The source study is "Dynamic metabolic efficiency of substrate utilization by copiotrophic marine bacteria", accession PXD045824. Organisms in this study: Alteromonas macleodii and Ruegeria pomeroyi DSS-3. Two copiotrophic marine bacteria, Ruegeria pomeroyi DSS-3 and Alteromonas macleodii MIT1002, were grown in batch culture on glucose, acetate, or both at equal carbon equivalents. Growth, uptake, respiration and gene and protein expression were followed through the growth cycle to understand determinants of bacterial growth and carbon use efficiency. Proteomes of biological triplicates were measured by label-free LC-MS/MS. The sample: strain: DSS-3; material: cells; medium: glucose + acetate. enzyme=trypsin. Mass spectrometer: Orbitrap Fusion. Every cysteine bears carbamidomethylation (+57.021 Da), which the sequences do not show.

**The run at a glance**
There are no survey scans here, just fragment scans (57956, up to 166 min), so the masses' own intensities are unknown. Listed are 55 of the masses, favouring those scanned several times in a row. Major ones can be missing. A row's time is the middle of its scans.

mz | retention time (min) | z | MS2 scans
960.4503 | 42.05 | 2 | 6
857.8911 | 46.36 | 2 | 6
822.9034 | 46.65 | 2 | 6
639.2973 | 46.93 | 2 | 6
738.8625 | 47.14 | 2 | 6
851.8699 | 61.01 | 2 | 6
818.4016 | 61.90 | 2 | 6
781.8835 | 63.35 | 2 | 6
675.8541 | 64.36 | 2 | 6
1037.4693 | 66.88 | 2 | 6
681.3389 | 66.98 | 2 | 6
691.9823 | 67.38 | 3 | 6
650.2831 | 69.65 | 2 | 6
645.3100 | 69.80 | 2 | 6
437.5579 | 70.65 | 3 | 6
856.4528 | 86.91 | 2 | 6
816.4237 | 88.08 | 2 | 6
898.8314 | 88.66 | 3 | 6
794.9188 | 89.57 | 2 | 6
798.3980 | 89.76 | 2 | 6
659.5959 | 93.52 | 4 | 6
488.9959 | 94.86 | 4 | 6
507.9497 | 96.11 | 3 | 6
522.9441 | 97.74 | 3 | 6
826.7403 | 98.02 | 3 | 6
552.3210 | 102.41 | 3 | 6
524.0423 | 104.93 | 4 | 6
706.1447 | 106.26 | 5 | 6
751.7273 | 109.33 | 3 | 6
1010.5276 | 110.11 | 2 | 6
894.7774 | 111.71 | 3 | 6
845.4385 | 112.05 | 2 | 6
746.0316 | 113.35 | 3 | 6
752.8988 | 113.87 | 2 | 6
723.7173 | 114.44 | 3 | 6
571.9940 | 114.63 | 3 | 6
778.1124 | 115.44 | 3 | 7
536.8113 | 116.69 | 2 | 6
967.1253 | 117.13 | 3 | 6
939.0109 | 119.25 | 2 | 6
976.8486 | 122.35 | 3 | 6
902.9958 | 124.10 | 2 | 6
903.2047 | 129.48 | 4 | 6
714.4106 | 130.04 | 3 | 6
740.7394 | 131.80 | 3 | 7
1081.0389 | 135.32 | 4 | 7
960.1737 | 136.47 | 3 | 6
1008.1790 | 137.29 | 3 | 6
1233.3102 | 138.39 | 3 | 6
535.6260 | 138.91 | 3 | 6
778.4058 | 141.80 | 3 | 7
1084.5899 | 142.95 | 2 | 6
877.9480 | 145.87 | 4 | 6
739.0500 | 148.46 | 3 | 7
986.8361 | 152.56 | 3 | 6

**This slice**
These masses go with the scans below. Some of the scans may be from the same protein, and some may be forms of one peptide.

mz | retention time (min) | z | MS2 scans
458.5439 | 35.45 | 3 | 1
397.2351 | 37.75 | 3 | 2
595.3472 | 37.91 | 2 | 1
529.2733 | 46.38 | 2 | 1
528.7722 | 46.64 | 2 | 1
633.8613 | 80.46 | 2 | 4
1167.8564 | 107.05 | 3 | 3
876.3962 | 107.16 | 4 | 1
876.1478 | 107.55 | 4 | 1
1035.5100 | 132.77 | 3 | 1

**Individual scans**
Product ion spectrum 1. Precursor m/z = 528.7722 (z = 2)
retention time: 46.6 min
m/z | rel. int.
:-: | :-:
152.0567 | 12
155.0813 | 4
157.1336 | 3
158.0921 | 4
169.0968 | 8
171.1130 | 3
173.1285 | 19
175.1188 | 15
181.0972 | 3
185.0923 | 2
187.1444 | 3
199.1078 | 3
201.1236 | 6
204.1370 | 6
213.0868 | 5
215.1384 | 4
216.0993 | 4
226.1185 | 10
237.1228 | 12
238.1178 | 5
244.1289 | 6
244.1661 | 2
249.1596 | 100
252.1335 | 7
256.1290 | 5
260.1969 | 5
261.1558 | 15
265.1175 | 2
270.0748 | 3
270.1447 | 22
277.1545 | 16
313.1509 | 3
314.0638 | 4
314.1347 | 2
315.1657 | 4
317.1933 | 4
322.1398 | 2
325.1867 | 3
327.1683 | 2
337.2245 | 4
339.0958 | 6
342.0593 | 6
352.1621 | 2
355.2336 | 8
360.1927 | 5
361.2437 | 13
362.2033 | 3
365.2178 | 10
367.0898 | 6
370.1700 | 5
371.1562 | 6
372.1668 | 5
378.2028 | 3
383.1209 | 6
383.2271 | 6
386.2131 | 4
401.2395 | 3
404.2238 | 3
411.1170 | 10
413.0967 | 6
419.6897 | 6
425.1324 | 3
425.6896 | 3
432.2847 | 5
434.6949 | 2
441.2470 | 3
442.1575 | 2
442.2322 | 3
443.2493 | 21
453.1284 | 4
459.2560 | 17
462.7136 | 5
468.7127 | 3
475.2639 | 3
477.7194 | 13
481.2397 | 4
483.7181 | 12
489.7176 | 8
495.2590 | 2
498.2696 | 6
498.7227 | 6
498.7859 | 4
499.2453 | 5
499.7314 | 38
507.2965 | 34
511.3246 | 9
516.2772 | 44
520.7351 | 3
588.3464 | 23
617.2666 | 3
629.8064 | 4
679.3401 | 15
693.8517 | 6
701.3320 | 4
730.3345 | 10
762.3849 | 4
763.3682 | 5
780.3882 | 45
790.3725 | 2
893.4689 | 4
Suggested sequence: YITYGPTNK
Chance of being right: 99%
Fragment assignments: y2 = 261.16, y3 = 362.20, y4 = 459.26, y5 = 516.28, y6 = 679.34, y7 = 780.39, y8 = 893.47, b2 = 277.15, b3 = 378.20, y2-NH3 = 244.13, y4-H2O = 441.25, y4-NH3 = 442.23, y5-H2O = 498.27, y7-H2O = 762.38, y7-NH3 = 763.37, b3-H2O = 360.19, a2 = 249.16, int(GPT-H2O) = 238.12, int(GPT) = 256.13, int(PTN) = 313.15, int(TYG) = 322.14, int(GPTN) = 370.17

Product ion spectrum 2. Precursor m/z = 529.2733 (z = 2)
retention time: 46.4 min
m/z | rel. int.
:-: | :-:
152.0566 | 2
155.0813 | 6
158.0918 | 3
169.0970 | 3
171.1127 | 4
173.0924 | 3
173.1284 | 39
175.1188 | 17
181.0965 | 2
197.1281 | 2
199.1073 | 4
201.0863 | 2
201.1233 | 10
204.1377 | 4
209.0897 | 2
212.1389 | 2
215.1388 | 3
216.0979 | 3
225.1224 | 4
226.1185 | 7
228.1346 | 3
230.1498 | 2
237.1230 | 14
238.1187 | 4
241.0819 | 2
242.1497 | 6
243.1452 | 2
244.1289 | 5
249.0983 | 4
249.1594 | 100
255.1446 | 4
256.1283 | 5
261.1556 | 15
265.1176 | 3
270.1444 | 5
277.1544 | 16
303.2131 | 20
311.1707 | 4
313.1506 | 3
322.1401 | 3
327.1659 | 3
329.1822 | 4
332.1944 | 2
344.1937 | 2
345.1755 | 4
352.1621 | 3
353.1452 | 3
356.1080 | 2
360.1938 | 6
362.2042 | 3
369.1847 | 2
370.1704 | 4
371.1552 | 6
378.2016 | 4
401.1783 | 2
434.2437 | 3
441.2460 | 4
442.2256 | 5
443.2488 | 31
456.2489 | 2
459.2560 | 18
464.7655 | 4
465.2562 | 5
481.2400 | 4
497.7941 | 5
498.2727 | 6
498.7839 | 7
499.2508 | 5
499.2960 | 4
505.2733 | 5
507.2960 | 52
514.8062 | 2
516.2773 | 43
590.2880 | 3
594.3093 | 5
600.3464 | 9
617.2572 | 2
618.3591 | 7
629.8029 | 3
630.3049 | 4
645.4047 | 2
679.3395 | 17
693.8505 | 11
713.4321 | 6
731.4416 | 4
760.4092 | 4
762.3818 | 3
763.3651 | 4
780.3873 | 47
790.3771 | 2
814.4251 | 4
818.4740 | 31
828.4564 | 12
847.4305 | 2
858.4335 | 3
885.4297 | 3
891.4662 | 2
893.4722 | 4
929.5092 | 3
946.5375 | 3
Suggested sequence: YITYGPTNK via the M+1 peak
Chance of being right: 99%
Fragment assignments: y2 = 261.16, y3 = 362.20, y4 = 459.26, y5 = 516.28, y6 = 679.34, y7 = 780.39, y8 = 893.47, b2 = 277.15, b3 = 378.20, y2-H2O = 243.15, y2-NH3 = 244.13, y3-H2O = 344.19, y3-NH3 = 345.18, y4-H2O = 441.25, y4-NH3 = 442.23, y5-NH3 = 499.25, y7-H2O = 762.38, y7-NH3 = 763.37, b3-H2O = 360.19, a2 = 249.16, int(GPT-H2O) = 238.12, int(GPT) = 256.13, int(PTN) = 313.15, int(TYG) = 322.14, int(GPTN) = 370.17

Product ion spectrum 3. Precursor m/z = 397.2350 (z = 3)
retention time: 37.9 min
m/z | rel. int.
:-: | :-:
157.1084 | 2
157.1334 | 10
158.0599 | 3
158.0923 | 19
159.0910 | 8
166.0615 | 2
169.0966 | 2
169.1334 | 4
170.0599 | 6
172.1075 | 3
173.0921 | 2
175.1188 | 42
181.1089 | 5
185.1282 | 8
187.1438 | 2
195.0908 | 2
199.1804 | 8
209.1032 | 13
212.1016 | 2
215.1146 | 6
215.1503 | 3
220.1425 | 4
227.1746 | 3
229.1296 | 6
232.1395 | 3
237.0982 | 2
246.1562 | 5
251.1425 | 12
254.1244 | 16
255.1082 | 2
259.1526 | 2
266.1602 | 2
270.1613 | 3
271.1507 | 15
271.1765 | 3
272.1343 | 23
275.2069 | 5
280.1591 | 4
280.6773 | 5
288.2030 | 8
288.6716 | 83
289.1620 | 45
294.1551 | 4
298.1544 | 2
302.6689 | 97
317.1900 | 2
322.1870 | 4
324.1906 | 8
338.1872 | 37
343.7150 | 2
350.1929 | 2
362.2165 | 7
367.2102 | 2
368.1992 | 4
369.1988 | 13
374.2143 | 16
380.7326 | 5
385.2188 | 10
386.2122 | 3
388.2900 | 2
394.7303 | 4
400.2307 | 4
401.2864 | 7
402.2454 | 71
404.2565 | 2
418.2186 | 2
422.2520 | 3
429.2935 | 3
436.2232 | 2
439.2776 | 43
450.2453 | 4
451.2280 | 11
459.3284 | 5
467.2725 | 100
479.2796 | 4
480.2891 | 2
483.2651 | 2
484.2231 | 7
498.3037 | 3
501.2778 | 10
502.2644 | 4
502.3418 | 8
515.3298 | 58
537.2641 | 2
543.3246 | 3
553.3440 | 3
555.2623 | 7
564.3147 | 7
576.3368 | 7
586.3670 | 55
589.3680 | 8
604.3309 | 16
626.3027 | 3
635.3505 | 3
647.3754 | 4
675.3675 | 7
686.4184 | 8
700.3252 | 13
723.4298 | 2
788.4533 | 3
Suggested sequence: NRPVHALIGGR
Chance of being right: 99%
Fragment assignments: y1 = 175.12, y2 = 232.14, y3 = 289.16, y4 = 402.25, y5 = 515.33, y6 = 586.37, y7 = 723.43, y7^2 = 362.22, b2 = 271.15, b4 = 467.27, b5 = 604.33, b5^2 = 302.67, b6 = 675.37, b6^2 = 338.19, b7 = 788.45, b7^2 = 394.73, y1-H2O = 157.11, y1-NH3 = 158.09, y2-NH3 = 215.11, y3-NH3 = 272.13, y4-NH3 = 385.22, y5-NH3 = 498.30, b2-NH3 = 254.12, b3-H2O = 350.19, b4-NH3 = 450.25, b5-NH3^2 = 294.16, b7-NH3^2 = 386.21, a4 = 439.28, a5 = 576.34, a6 = 647.38, int(AL-CO) = 157.13, int(HA-CO) = 181.11, int(AL) = 185.13, int(LI-CO) = 199.18, int(HA) = 209.10, int(LI) = 227.17, int(HAL) = 322.19
Likely interfering peptide: TKRDPSTLIR/3 at m/z 396.23, with y2 = 288.20, y3 = 401.29, b4 = 501.28, y5 = 589.37, y6 = 686.42

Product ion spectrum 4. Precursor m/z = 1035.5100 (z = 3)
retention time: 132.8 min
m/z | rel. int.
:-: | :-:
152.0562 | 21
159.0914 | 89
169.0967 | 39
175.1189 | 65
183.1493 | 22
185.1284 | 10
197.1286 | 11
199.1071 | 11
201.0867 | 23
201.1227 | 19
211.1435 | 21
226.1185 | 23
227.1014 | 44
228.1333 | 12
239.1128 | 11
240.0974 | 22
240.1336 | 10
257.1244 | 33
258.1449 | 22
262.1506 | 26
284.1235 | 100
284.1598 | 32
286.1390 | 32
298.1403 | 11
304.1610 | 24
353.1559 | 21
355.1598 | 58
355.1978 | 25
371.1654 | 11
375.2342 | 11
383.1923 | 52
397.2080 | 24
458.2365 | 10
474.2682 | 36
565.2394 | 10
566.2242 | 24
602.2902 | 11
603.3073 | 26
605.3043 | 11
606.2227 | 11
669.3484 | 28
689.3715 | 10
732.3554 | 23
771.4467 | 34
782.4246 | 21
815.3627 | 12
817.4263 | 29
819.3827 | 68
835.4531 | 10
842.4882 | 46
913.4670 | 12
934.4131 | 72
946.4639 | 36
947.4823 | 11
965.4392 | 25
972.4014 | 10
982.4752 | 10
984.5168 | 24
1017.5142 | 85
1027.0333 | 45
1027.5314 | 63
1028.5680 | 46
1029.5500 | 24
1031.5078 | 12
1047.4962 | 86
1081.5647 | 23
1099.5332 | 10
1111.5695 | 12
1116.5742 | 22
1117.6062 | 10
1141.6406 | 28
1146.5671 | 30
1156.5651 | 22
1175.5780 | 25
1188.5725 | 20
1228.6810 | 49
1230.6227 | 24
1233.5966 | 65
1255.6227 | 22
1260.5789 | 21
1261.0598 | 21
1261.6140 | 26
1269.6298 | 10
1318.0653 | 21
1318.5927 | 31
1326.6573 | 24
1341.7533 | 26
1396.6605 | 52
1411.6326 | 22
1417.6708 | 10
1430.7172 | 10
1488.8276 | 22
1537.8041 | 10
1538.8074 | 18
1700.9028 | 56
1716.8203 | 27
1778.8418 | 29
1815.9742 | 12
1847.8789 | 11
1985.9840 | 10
Suggested sequence: VAGALEGALMADGVAPADVYSVLDSEEGIER
Chance of being right: 99%
Fragment assignments: y1 = 175.12, y2 = 304.16, y4 = 474.27, y5 = 603.31, y6 = 732.36, y7 = 819.38, y8 = 934.41, y9 = 1047.50, y10 = 1146.57, y11 = 1233.60, y12 = 1396.66, y16 = 1778.84, b3 = 228.13, b8 = 669.35, b10 = 913.47, b11 = 984.52, b12 = 1099.53, b13 = 1156.57, b14 = 1255.62, b15 = 1326.66, int(APA) = 240.13, int(PAD) = 284.12, int(ADV) = 286.14, int(APAD) = 355.16, int(PADV) = 383.19

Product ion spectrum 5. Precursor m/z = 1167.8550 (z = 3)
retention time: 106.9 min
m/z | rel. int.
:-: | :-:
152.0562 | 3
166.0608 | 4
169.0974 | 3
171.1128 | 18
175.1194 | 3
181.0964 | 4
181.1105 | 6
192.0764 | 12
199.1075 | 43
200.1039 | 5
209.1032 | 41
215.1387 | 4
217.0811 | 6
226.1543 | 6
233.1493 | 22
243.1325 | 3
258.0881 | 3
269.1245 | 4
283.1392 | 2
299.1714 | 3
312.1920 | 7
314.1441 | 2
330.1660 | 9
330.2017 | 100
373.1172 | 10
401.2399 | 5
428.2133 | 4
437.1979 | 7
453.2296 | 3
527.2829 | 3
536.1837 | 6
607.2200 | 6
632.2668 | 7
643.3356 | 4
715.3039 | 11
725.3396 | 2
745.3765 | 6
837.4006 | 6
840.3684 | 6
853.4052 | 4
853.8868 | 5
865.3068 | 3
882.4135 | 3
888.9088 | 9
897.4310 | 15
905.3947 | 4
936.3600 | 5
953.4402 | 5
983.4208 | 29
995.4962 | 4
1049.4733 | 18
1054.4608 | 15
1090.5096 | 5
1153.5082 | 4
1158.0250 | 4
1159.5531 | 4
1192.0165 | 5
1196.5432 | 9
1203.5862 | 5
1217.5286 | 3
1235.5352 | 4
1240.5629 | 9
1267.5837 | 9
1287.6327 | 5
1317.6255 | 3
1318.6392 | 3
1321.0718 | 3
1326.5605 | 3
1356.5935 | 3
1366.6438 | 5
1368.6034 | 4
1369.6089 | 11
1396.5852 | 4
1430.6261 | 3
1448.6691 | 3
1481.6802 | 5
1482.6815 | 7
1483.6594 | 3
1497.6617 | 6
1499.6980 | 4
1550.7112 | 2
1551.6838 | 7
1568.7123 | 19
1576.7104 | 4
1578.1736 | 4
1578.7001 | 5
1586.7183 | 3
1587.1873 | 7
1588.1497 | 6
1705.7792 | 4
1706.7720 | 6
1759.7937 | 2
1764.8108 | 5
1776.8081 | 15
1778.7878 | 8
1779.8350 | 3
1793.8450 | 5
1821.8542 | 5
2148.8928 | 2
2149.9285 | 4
Suggested sequence: AHPFTGNDLHLNMQEAPCDYASGNAFQGGAPTI
Chance of being right: 99%
Fragment assignments: y2 = 233.15, y3 = 330.20, y4 = 401.24, y7 = 643.34, b2 = 209.10, b4 = 453.23, b7 = 725.34, b8 = 840.37, b9 = 953.44, b10 = 1090.51, b11 = 1203.59, b12 = 1317.63, b13 = 1448.67, b14 = 1576.71, b15 = 1705.78, b15^2 = 853.41, b16 = 1776.81, b16^2 = 888.91, b19 = 2148.89, b21^2 = 1192.02, b22^2 = 1235.54, b24^2 = 1321.07, b25^2 = 1356.59, y2-H2O = 215.14, y3-H2O = 312.19, y18-H2O = 1778.79, y32-H2O^2 = 1706.77, b16-NH3 = 1759.79, b30-NH3^2 = 1578.17, a2 = 181.11, int(GGAP) = 283.14, int(QGGA) = 314.14, int(PCD) = 373.12, int(PCDY) = 536.18, int(PCDYA) = 607.22, int(PFTGND) = 632.27, b12+i = 1318.64

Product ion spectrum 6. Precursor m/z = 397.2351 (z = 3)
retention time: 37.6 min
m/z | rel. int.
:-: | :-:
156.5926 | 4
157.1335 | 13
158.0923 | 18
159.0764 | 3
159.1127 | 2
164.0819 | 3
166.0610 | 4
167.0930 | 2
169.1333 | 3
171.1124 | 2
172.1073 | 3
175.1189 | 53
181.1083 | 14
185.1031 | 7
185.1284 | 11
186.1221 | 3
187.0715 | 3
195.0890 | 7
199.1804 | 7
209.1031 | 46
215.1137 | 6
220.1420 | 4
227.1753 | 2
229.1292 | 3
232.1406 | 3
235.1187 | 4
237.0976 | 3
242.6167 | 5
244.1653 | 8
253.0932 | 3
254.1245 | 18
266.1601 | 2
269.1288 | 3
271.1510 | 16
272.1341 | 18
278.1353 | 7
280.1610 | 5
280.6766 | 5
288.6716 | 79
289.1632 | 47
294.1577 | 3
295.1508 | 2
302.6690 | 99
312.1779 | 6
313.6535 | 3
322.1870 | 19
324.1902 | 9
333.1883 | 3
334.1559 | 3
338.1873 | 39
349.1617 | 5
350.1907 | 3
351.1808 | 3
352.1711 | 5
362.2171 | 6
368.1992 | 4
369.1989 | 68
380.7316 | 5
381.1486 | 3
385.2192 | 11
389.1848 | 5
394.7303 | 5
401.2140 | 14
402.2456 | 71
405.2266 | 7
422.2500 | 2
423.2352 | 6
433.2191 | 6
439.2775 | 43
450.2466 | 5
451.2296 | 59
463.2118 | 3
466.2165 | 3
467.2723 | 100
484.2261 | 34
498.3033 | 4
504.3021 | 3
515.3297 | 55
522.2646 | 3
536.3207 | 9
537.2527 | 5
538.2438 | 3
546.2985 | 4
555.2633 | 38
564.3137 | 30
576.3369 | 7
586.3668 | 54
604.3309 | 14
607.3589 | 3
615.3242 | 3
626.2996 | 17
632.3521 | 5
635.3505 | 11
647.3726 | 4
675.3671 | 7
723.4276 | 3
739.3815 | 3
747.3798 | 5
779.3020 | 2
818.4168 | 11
The same precursor as scan 3 and at about the same time. The peaks in common include scan 3's y1, y2, y3, y4, y5, y6, y7 and y7^2.
Suggested sequence: NRPVHALIGGR
Chance of being right: 99%
Fragment assignments: y1 = 175.12, y2 = 232.14, y3 = 289.16, y4 = 402.25, y5 = 515.33, y6 = 586.37, y7 = 723.43, y7^2 = 362.22, b2 = 271.15, b4 = 467.27, b5 = 604.33, b5^2 = 302.67, b6 = 675.37, b6^2 = 338.19, b7^2 = 394.73, y1-NH3 = 158.09, y2-NH3 = 215.11, y3-NH3 = 272.13, y4-NH3 = 385.22, y5-NH3 = 498.30, b2-NH3 = 254.12, b3-H2O = 350.19, b3-NH3 = 351.18, b4-NH3 = 450.25, b5-NH3^2 = 294.16, a4 = 439.28, a5 = 576.34, a6 = 647.37, int(AL-CO) = 157.13, int(IG) = 171.11, int(HA-CO) = 181.11, int(AL) = 185.13, int(LI-CO) = 199.18, int(HA) = 209.10, int(LI) = 227.18, int(HAL) = 322.19, int(PVHA) = 405.23

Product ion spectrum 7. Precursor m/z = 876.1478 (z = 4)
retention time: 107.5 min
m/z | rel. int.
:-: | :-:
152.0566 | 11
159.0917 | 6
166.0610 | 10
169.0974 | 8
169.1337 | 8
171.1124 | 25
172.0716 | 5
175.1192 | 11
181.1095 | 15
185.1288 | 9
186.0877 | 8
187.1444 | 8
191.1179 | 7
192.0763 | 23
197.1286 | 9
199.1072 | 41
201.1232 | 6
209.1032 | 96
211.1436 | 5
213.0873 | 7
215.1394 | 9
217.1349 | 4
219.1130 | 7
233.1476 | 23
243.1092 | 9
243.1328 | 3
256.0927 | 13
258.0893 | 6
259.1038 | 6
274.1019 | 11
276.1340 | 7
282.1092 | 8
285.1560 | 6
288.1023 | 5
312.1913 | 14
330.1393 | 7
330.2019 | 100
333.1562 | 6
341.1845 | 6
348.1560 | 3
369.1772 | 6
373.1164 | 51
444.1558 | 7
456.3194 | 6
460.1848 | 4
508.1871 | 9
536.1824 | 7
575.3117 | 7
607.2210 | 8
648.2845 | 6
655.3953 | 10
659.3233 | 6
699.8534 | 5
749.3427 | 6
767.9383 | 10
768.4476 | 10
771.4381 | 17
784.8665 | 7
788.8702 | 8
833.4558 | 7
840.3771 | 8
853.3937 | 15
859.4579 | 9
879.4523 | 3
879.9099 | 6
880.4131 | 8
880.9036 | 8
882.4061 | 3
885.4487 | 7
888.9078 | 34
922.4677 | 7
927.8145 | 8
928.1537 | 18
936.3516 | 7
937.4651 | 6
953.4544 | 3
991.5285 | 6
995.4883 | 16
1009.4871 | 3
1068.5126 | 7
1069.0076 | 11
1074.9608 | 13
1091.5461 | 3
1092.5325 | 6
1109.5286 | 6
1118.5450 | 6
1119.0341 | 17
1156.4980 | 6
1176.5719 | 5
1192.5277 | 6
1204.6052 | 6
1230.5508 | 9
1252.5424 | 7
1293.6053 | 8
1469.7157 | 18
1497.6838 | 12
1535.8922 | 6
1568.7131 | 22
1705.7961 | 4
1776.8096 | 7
Same neutral mass as scan 5, at another charge. Shared peaks include scan 5's b8, b9, b15, b15^2, b16, b16^2, y2 and y3.
Suggested sequence: AHPFTGNDLHLNMQEAPCDYASGNAFQGGAPTI
Chance of being right: 90%
Fragment assignments: y2 = 233.15, y3 = 330.20, b2 = 209.10, b8 = 840.38, b9 = 953.45, b12^2 = 659.32, b14^2 = 788.87, b15 = 1705.80, b15^2 = 853.39, b16 = 1776.81, b16^2 = 888.91, b19^2 = 1074.96, b20^2 = 1156.50, y2-H2O = 215.14, y3-H2O = 312.19, b16-H2O^2 = 879.91, a2 = 181.11, int(GGA) = 186.09, int(GNA) = 243.11, int(SGN) = 259.10, int(ASGN) = 330.14, int(NAF) = 333.16, int(PCD) = 373.12, int(APCD) = 444.16, int(MQEA) = 460.18, int(PCDY) = 536.18, int(PCDYA) = 607.22, b16-H2O^2+i = 880.41

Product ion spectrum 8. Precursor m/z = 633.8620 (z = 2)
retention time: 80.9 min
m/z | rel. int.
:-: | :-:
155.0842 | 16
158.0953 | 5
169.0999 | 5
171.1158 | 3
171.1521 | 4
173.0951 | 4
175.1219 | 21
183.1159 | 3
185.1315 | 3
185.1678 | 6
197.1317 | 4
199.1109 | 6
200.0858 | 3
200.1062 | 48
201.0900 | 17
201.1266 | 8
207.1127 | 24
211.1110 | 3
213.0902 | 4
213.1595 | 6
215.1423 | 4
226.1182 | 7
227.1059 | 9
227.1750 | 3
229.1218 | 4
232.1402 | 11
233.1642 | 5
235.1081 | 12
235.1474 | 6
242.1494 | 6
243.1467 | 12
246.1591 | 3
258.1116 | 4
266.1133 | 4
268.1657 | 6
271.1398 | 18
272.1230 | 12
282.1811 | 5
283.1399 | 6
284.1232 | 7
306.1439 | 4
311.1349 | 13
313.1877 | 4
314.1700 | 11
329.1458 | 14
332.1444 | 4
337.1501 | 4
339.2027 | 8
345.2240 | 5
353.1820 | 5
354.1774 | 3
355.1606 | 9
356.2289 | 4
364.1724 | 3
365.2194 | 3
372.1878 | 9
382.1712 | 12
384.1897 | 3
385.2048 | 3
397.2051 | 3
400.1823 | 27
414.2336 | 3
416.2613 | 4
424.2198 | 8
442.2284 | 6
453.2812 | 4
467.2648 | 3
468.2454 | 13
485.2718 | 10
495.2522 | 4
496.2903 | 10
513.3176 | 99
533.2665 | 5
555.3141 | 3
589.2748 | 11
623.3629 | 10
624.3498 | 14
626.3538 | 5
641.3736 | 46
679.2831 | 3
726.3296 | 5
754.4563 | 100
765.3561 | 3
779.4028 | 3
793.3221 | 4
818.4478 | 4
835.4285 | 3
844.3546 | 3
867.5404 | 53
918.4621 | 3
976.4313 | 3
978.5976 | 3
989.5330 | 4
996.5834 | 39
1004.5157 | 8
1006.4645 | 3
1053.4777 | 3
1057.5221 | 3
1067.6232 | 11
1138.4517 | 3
Suggested sequence: AGAAEILQPALGR
Chance of being right: 99%
Fragment assignments: y2 = 232.14, y3 = 345.22, y4 = 416.26, y5 = 513.32, y6 = 641.37, y7 = 754.46, y8 = 867.54, y9 = 996.58, y10 = 1067.62, b4 = 271.14, b5 = 400.18, b7 = 626.35, y5-NH3 = 496.29, y6-NH3 = 624.35, b5-H2O = 382.17, b6-H2O = 495.25, a4 = 243.15, a5 = 372.19, int(QP) = 226.12, int(IL) = 227.18, int(LQ) = 242.15, int(AAE) = 272.12, int(PAL) = 282.18, int(AEI) = 314.17, int(GAAE) = 329.15, int(LQP) = 339.20, int(AAEI) = 385.20

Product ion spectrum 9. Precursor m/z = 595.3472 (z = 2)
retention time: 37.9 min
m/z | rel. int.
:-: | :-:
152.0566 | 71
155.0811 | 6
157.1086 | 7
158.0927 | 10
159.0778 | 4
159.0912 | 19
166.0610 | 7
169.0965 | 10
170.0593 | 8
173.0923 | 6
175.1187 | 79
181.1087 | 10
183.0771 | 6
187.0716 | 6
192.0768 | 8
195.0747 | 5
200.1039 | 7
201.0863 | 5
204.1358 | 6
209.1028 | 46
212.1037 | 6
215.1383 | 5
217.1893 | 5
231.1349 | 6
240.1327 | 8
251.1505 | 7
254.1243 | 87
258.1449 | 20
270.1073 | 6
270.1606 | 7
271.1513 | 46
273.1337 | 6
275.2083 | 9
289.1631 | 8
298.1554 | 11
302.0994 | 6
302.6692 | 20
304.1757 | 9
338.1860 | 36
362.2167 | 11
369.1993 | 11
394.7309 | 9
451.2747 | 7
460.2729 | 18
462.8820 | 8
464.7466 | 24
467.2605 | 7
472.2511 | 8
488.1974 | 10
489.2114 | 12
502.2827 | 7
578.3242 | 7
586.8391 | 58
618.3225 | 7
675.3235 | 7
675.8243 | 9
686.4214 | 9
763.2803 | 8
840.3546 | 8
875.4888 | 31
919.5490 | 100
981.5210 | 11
The same neutral mass as scan 3, in a different charge state and at about the same time. The peaks in common include scan 3's b2, b5^2, b6^2, b7^2, y1, y3 and y7^2.
Suggested sequence: NRPVHALIGGR
Chance of being right: 98%
Fragment assignments: y1 = 175.12, y3 = 289.16, y7^2 = 362.22, y9 = 919.55, y9^2 = 460.27, b2 = 271.15, b5^2 = 302.67, b6^2 = 338.19, b7^2 = 394.73, b8^2 = 451.27, y1-H2O = 157.11, y1-NH3 = 158.09, b2-NH3 = 254.12, precursor-NH3^2 = 586.84, int(HA-CO) = 181.11, int(HA) = 209.10

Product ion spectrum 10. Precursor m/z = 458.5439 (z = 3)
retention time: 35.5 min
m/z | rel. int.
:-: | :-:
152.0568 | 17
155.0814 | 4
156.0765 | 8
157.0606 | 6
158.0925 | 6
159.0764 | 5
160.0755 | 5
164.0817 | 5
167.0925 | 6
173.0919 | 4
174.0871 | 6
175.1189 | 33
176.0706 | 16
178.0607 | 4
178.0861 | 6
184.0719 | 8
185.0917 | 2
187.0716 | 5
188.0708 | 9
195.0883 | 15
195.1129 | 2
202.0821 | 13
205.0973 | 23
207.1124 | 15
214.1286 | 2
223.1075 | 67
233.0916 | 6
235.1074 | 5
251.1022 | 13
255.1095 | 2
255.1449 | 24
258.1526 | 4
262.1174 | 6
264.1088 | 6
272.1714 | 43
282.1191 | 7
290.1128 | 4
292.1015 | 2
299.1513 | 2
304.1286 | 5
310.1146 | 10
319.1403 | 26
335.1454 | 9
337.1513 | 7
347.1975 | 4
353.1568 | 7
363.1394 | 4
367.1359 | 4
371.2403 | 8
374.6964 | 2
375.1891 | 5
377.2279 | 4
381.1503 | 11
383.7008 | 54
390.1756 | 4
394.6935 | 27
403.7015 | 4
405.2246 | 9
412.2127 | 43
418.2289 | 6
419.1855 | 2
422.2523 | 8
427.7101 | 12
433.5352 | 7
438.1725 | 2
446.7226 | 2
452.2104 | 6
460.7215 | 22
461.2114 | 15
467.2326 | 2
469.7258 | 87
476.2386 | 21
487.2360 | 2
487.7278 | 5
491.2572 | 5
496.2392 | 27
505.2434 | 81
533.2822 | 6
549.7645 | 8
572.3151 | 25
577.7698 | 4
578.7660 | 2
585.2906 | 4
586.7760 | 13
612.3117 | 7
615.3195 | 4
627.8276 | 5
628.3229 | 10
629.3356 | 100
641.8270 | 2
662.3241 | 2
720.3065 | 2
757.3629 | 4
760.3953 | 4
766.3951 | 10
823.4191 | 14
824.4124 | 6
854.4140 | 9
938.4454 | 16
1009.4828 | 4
Suggested sequence: GGSYADGHGNSVPR
Chance of being right: 99%
Fragment assignments: y1 = 175.12, y2 = 272.17, y3 = 371.24, y5 = 572.32, y6 = 629.34, y7 = 766.40, y7^2 = 383.70, y8 = 823.42, y8^2 = 412.21, y9 = 938.45, y9^2 = 469.73, y10 = 1009.48, y10^2 = 505.24, y11^2 = 586.78, b3 = 202.08, y1-NH3 = 158.09, y2-NH3 = 255.14, y6-NH3 = 612.31, y7-H2O^2 = 374.70, y7-NH3^2 = 375.19, y8-NH3^2 = 403.70, y9-H2O^2 = 460.72, y9-NH3^2 = 461.21, y10-H2O^2 = 496.24, y11-H2O^2 = 577.77, b3-H2O = 184.07, a3 = 174.09, int(AD-CO) = 159.08, int(GH-CO) = 167.09, int(AD) = 187.07, int(GH) = 195.09, int(YA-CO) = 207.11, int(SY-CO) = 223.11, int(SY-H2O) = 233.09, int(YA) = 235.11, int(SY) = 251.10, int(DGH) = 310.11, int(DGHG) = 367.14, int(ADGH) = 381.15
Likely interfering peptide: RTFQETDPPEHSQTR/4 at m/z 457.97, with b3 = 405.22, y4 = 491.26, b4 = 533.28, b5 = 662.32, y6 = 757.36, y7 = 854.41

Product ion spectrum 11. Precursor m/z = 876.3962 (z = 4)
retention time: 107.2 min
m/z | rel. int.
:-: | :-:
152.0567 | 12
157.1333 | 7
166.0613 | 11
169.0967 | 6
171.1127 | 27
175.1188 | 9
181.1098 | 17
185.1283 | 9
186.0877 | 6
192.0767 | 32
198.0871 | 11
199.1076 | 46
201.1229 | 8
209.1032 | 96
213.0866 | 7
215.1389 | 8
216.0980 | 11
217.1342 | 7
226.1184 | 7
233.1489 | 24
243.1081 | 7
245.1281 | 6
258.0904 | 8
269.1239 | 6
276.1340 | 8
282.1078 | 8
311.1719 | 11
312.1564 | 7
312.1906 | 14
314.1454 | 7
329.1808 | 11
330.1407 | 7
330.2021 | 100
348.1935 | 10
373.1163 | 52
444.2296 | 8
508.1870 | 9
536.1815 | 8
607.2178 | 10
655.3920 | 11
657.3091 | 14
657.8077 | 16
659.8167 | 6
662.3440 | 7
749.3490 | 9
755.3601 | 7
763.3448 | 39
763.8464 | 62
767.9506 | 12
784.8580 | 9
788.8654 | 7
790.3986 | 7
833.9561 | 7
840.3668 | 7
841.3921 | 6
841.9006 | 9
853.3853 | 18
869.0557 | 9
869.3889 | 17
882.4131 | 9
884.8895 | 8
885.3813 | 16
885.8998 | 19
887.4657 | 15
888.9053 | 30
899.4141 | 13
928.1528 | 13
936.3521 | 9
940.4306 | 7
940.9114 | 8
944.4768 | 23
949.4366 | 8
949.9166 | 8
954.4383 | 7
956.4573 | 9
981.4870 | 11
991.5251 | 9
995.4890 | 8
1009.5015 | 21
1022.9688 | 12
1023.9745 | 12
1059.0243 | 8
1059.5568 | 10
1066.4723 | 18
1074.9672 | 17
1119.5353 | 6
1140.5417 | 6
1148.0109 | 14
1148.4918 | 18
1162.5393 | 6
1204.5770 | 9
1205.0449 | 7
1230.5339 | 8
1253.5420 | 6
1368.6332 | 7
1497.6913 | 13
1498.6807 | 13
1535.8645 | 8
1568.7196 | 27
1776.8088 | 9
Suggested sequence: AHPFTGNDLHLNMQEAPCDYASGNAFQGGAPTI via the M+1 peak
Chance of being right: 90%
Fragment assignments: y2 = 233.15, y3 = 330.20, y8 = 790.40, y12 = 1119.54, b2 = 209.10, b8 = 840.37, b14^2 = 788.87, b15^2 = 853.39, b16 = 1776.81, b16^2 = 888.91, b19^2 = 1074.97, y2-H2O = 215.14, y3-H2O = 312.19, a2 = 181.11, int(GGA) = 186.09, int(ASG-H2O) = 198.09, int(ASG) = 216.10, int(GAP) = 226.12, int(GNA) = 243.11, int(QGGA) = 314.15, int(ASGN) = 330.14, int(PCD) = 373.12, int(PCDY) = 536.18, int(PCDYA) = 607.22

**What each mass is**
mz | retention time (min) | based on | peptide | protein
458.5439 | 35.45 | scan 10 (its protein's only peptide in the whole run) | GGSYADGHGNSVPR | FAD-binding dehydrogenase (A0A9Q3WJZ2) (rests on one peptide)
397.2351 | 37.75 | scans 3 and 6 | NRPVHALIGGR | Mandelate racemase/muconate lactonizing enzyme family protein (Q5LKF3)
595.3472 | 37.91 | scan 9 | NRPVHALIGGR | Mandelate racemase/muconate lactonizing enzyme family protein (Q5LKF3)
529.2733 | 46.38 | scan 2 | YITYGPTNK via the M+1 peak | Spermidine/putrescine ABC transporter, periplasmic substrate-binding protein (Q5LKK0)
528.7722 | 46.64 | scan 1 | YITYGPTNK | Spermidine/putrescine ABC transporter, periplasmic substrate-binding protein (Q5LKK0)
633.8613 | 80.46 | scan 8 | AGAAEILQPALGR | Mandelate racemase/muconate lactonizing enzyme family protein (Q5LKF3)
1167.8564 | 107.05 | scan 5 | AHPFTGNDLHLNMQEAPCDYASGNAFQGGAPTI | Mandelate racemase/muconate lactonizing enzyme family protein (Q5LKF3)
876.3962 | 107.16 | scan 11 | AHPFTGNDLHLNMQEAPCDYASGNAFQGGAPTI via the M+1 peak | Mandelate racemase/muconate lactonizing enzyme family protein (Q5LKF3)
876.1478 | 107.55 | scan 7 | AHPFTGNDLHLNMQEAPCDYASGNAFQGGAPTI | Mandelate racemase/muconate lactonizing enzyme family protein (Q5LKF3)
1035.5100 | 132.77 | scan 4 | VAGALEGALMADGVAPADVYSVLDSEEGIER | Spermidine/putrescine ABC transporter, periplasmic substrate-binding protein (Q5LKK0)

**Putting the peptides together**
- Scans 1, 2 and 4: 2 peptides of Spermidine/putrescine ABC transporter, periplasmic substrate-binding protein (SPOA0381, Q5LKK0). These scans cover residues 161-191 and 287-295 of its 346 residues.
- Scans 3, 5, 6, 7, 8, 9 and 11: 3 peptides of Mandelate racemase/muconate lactonizing enzyme family protein (SPOA0428, Q5LKF3). These scans cover residues 110-120, 274-286 and 376-408 of its 408 residues.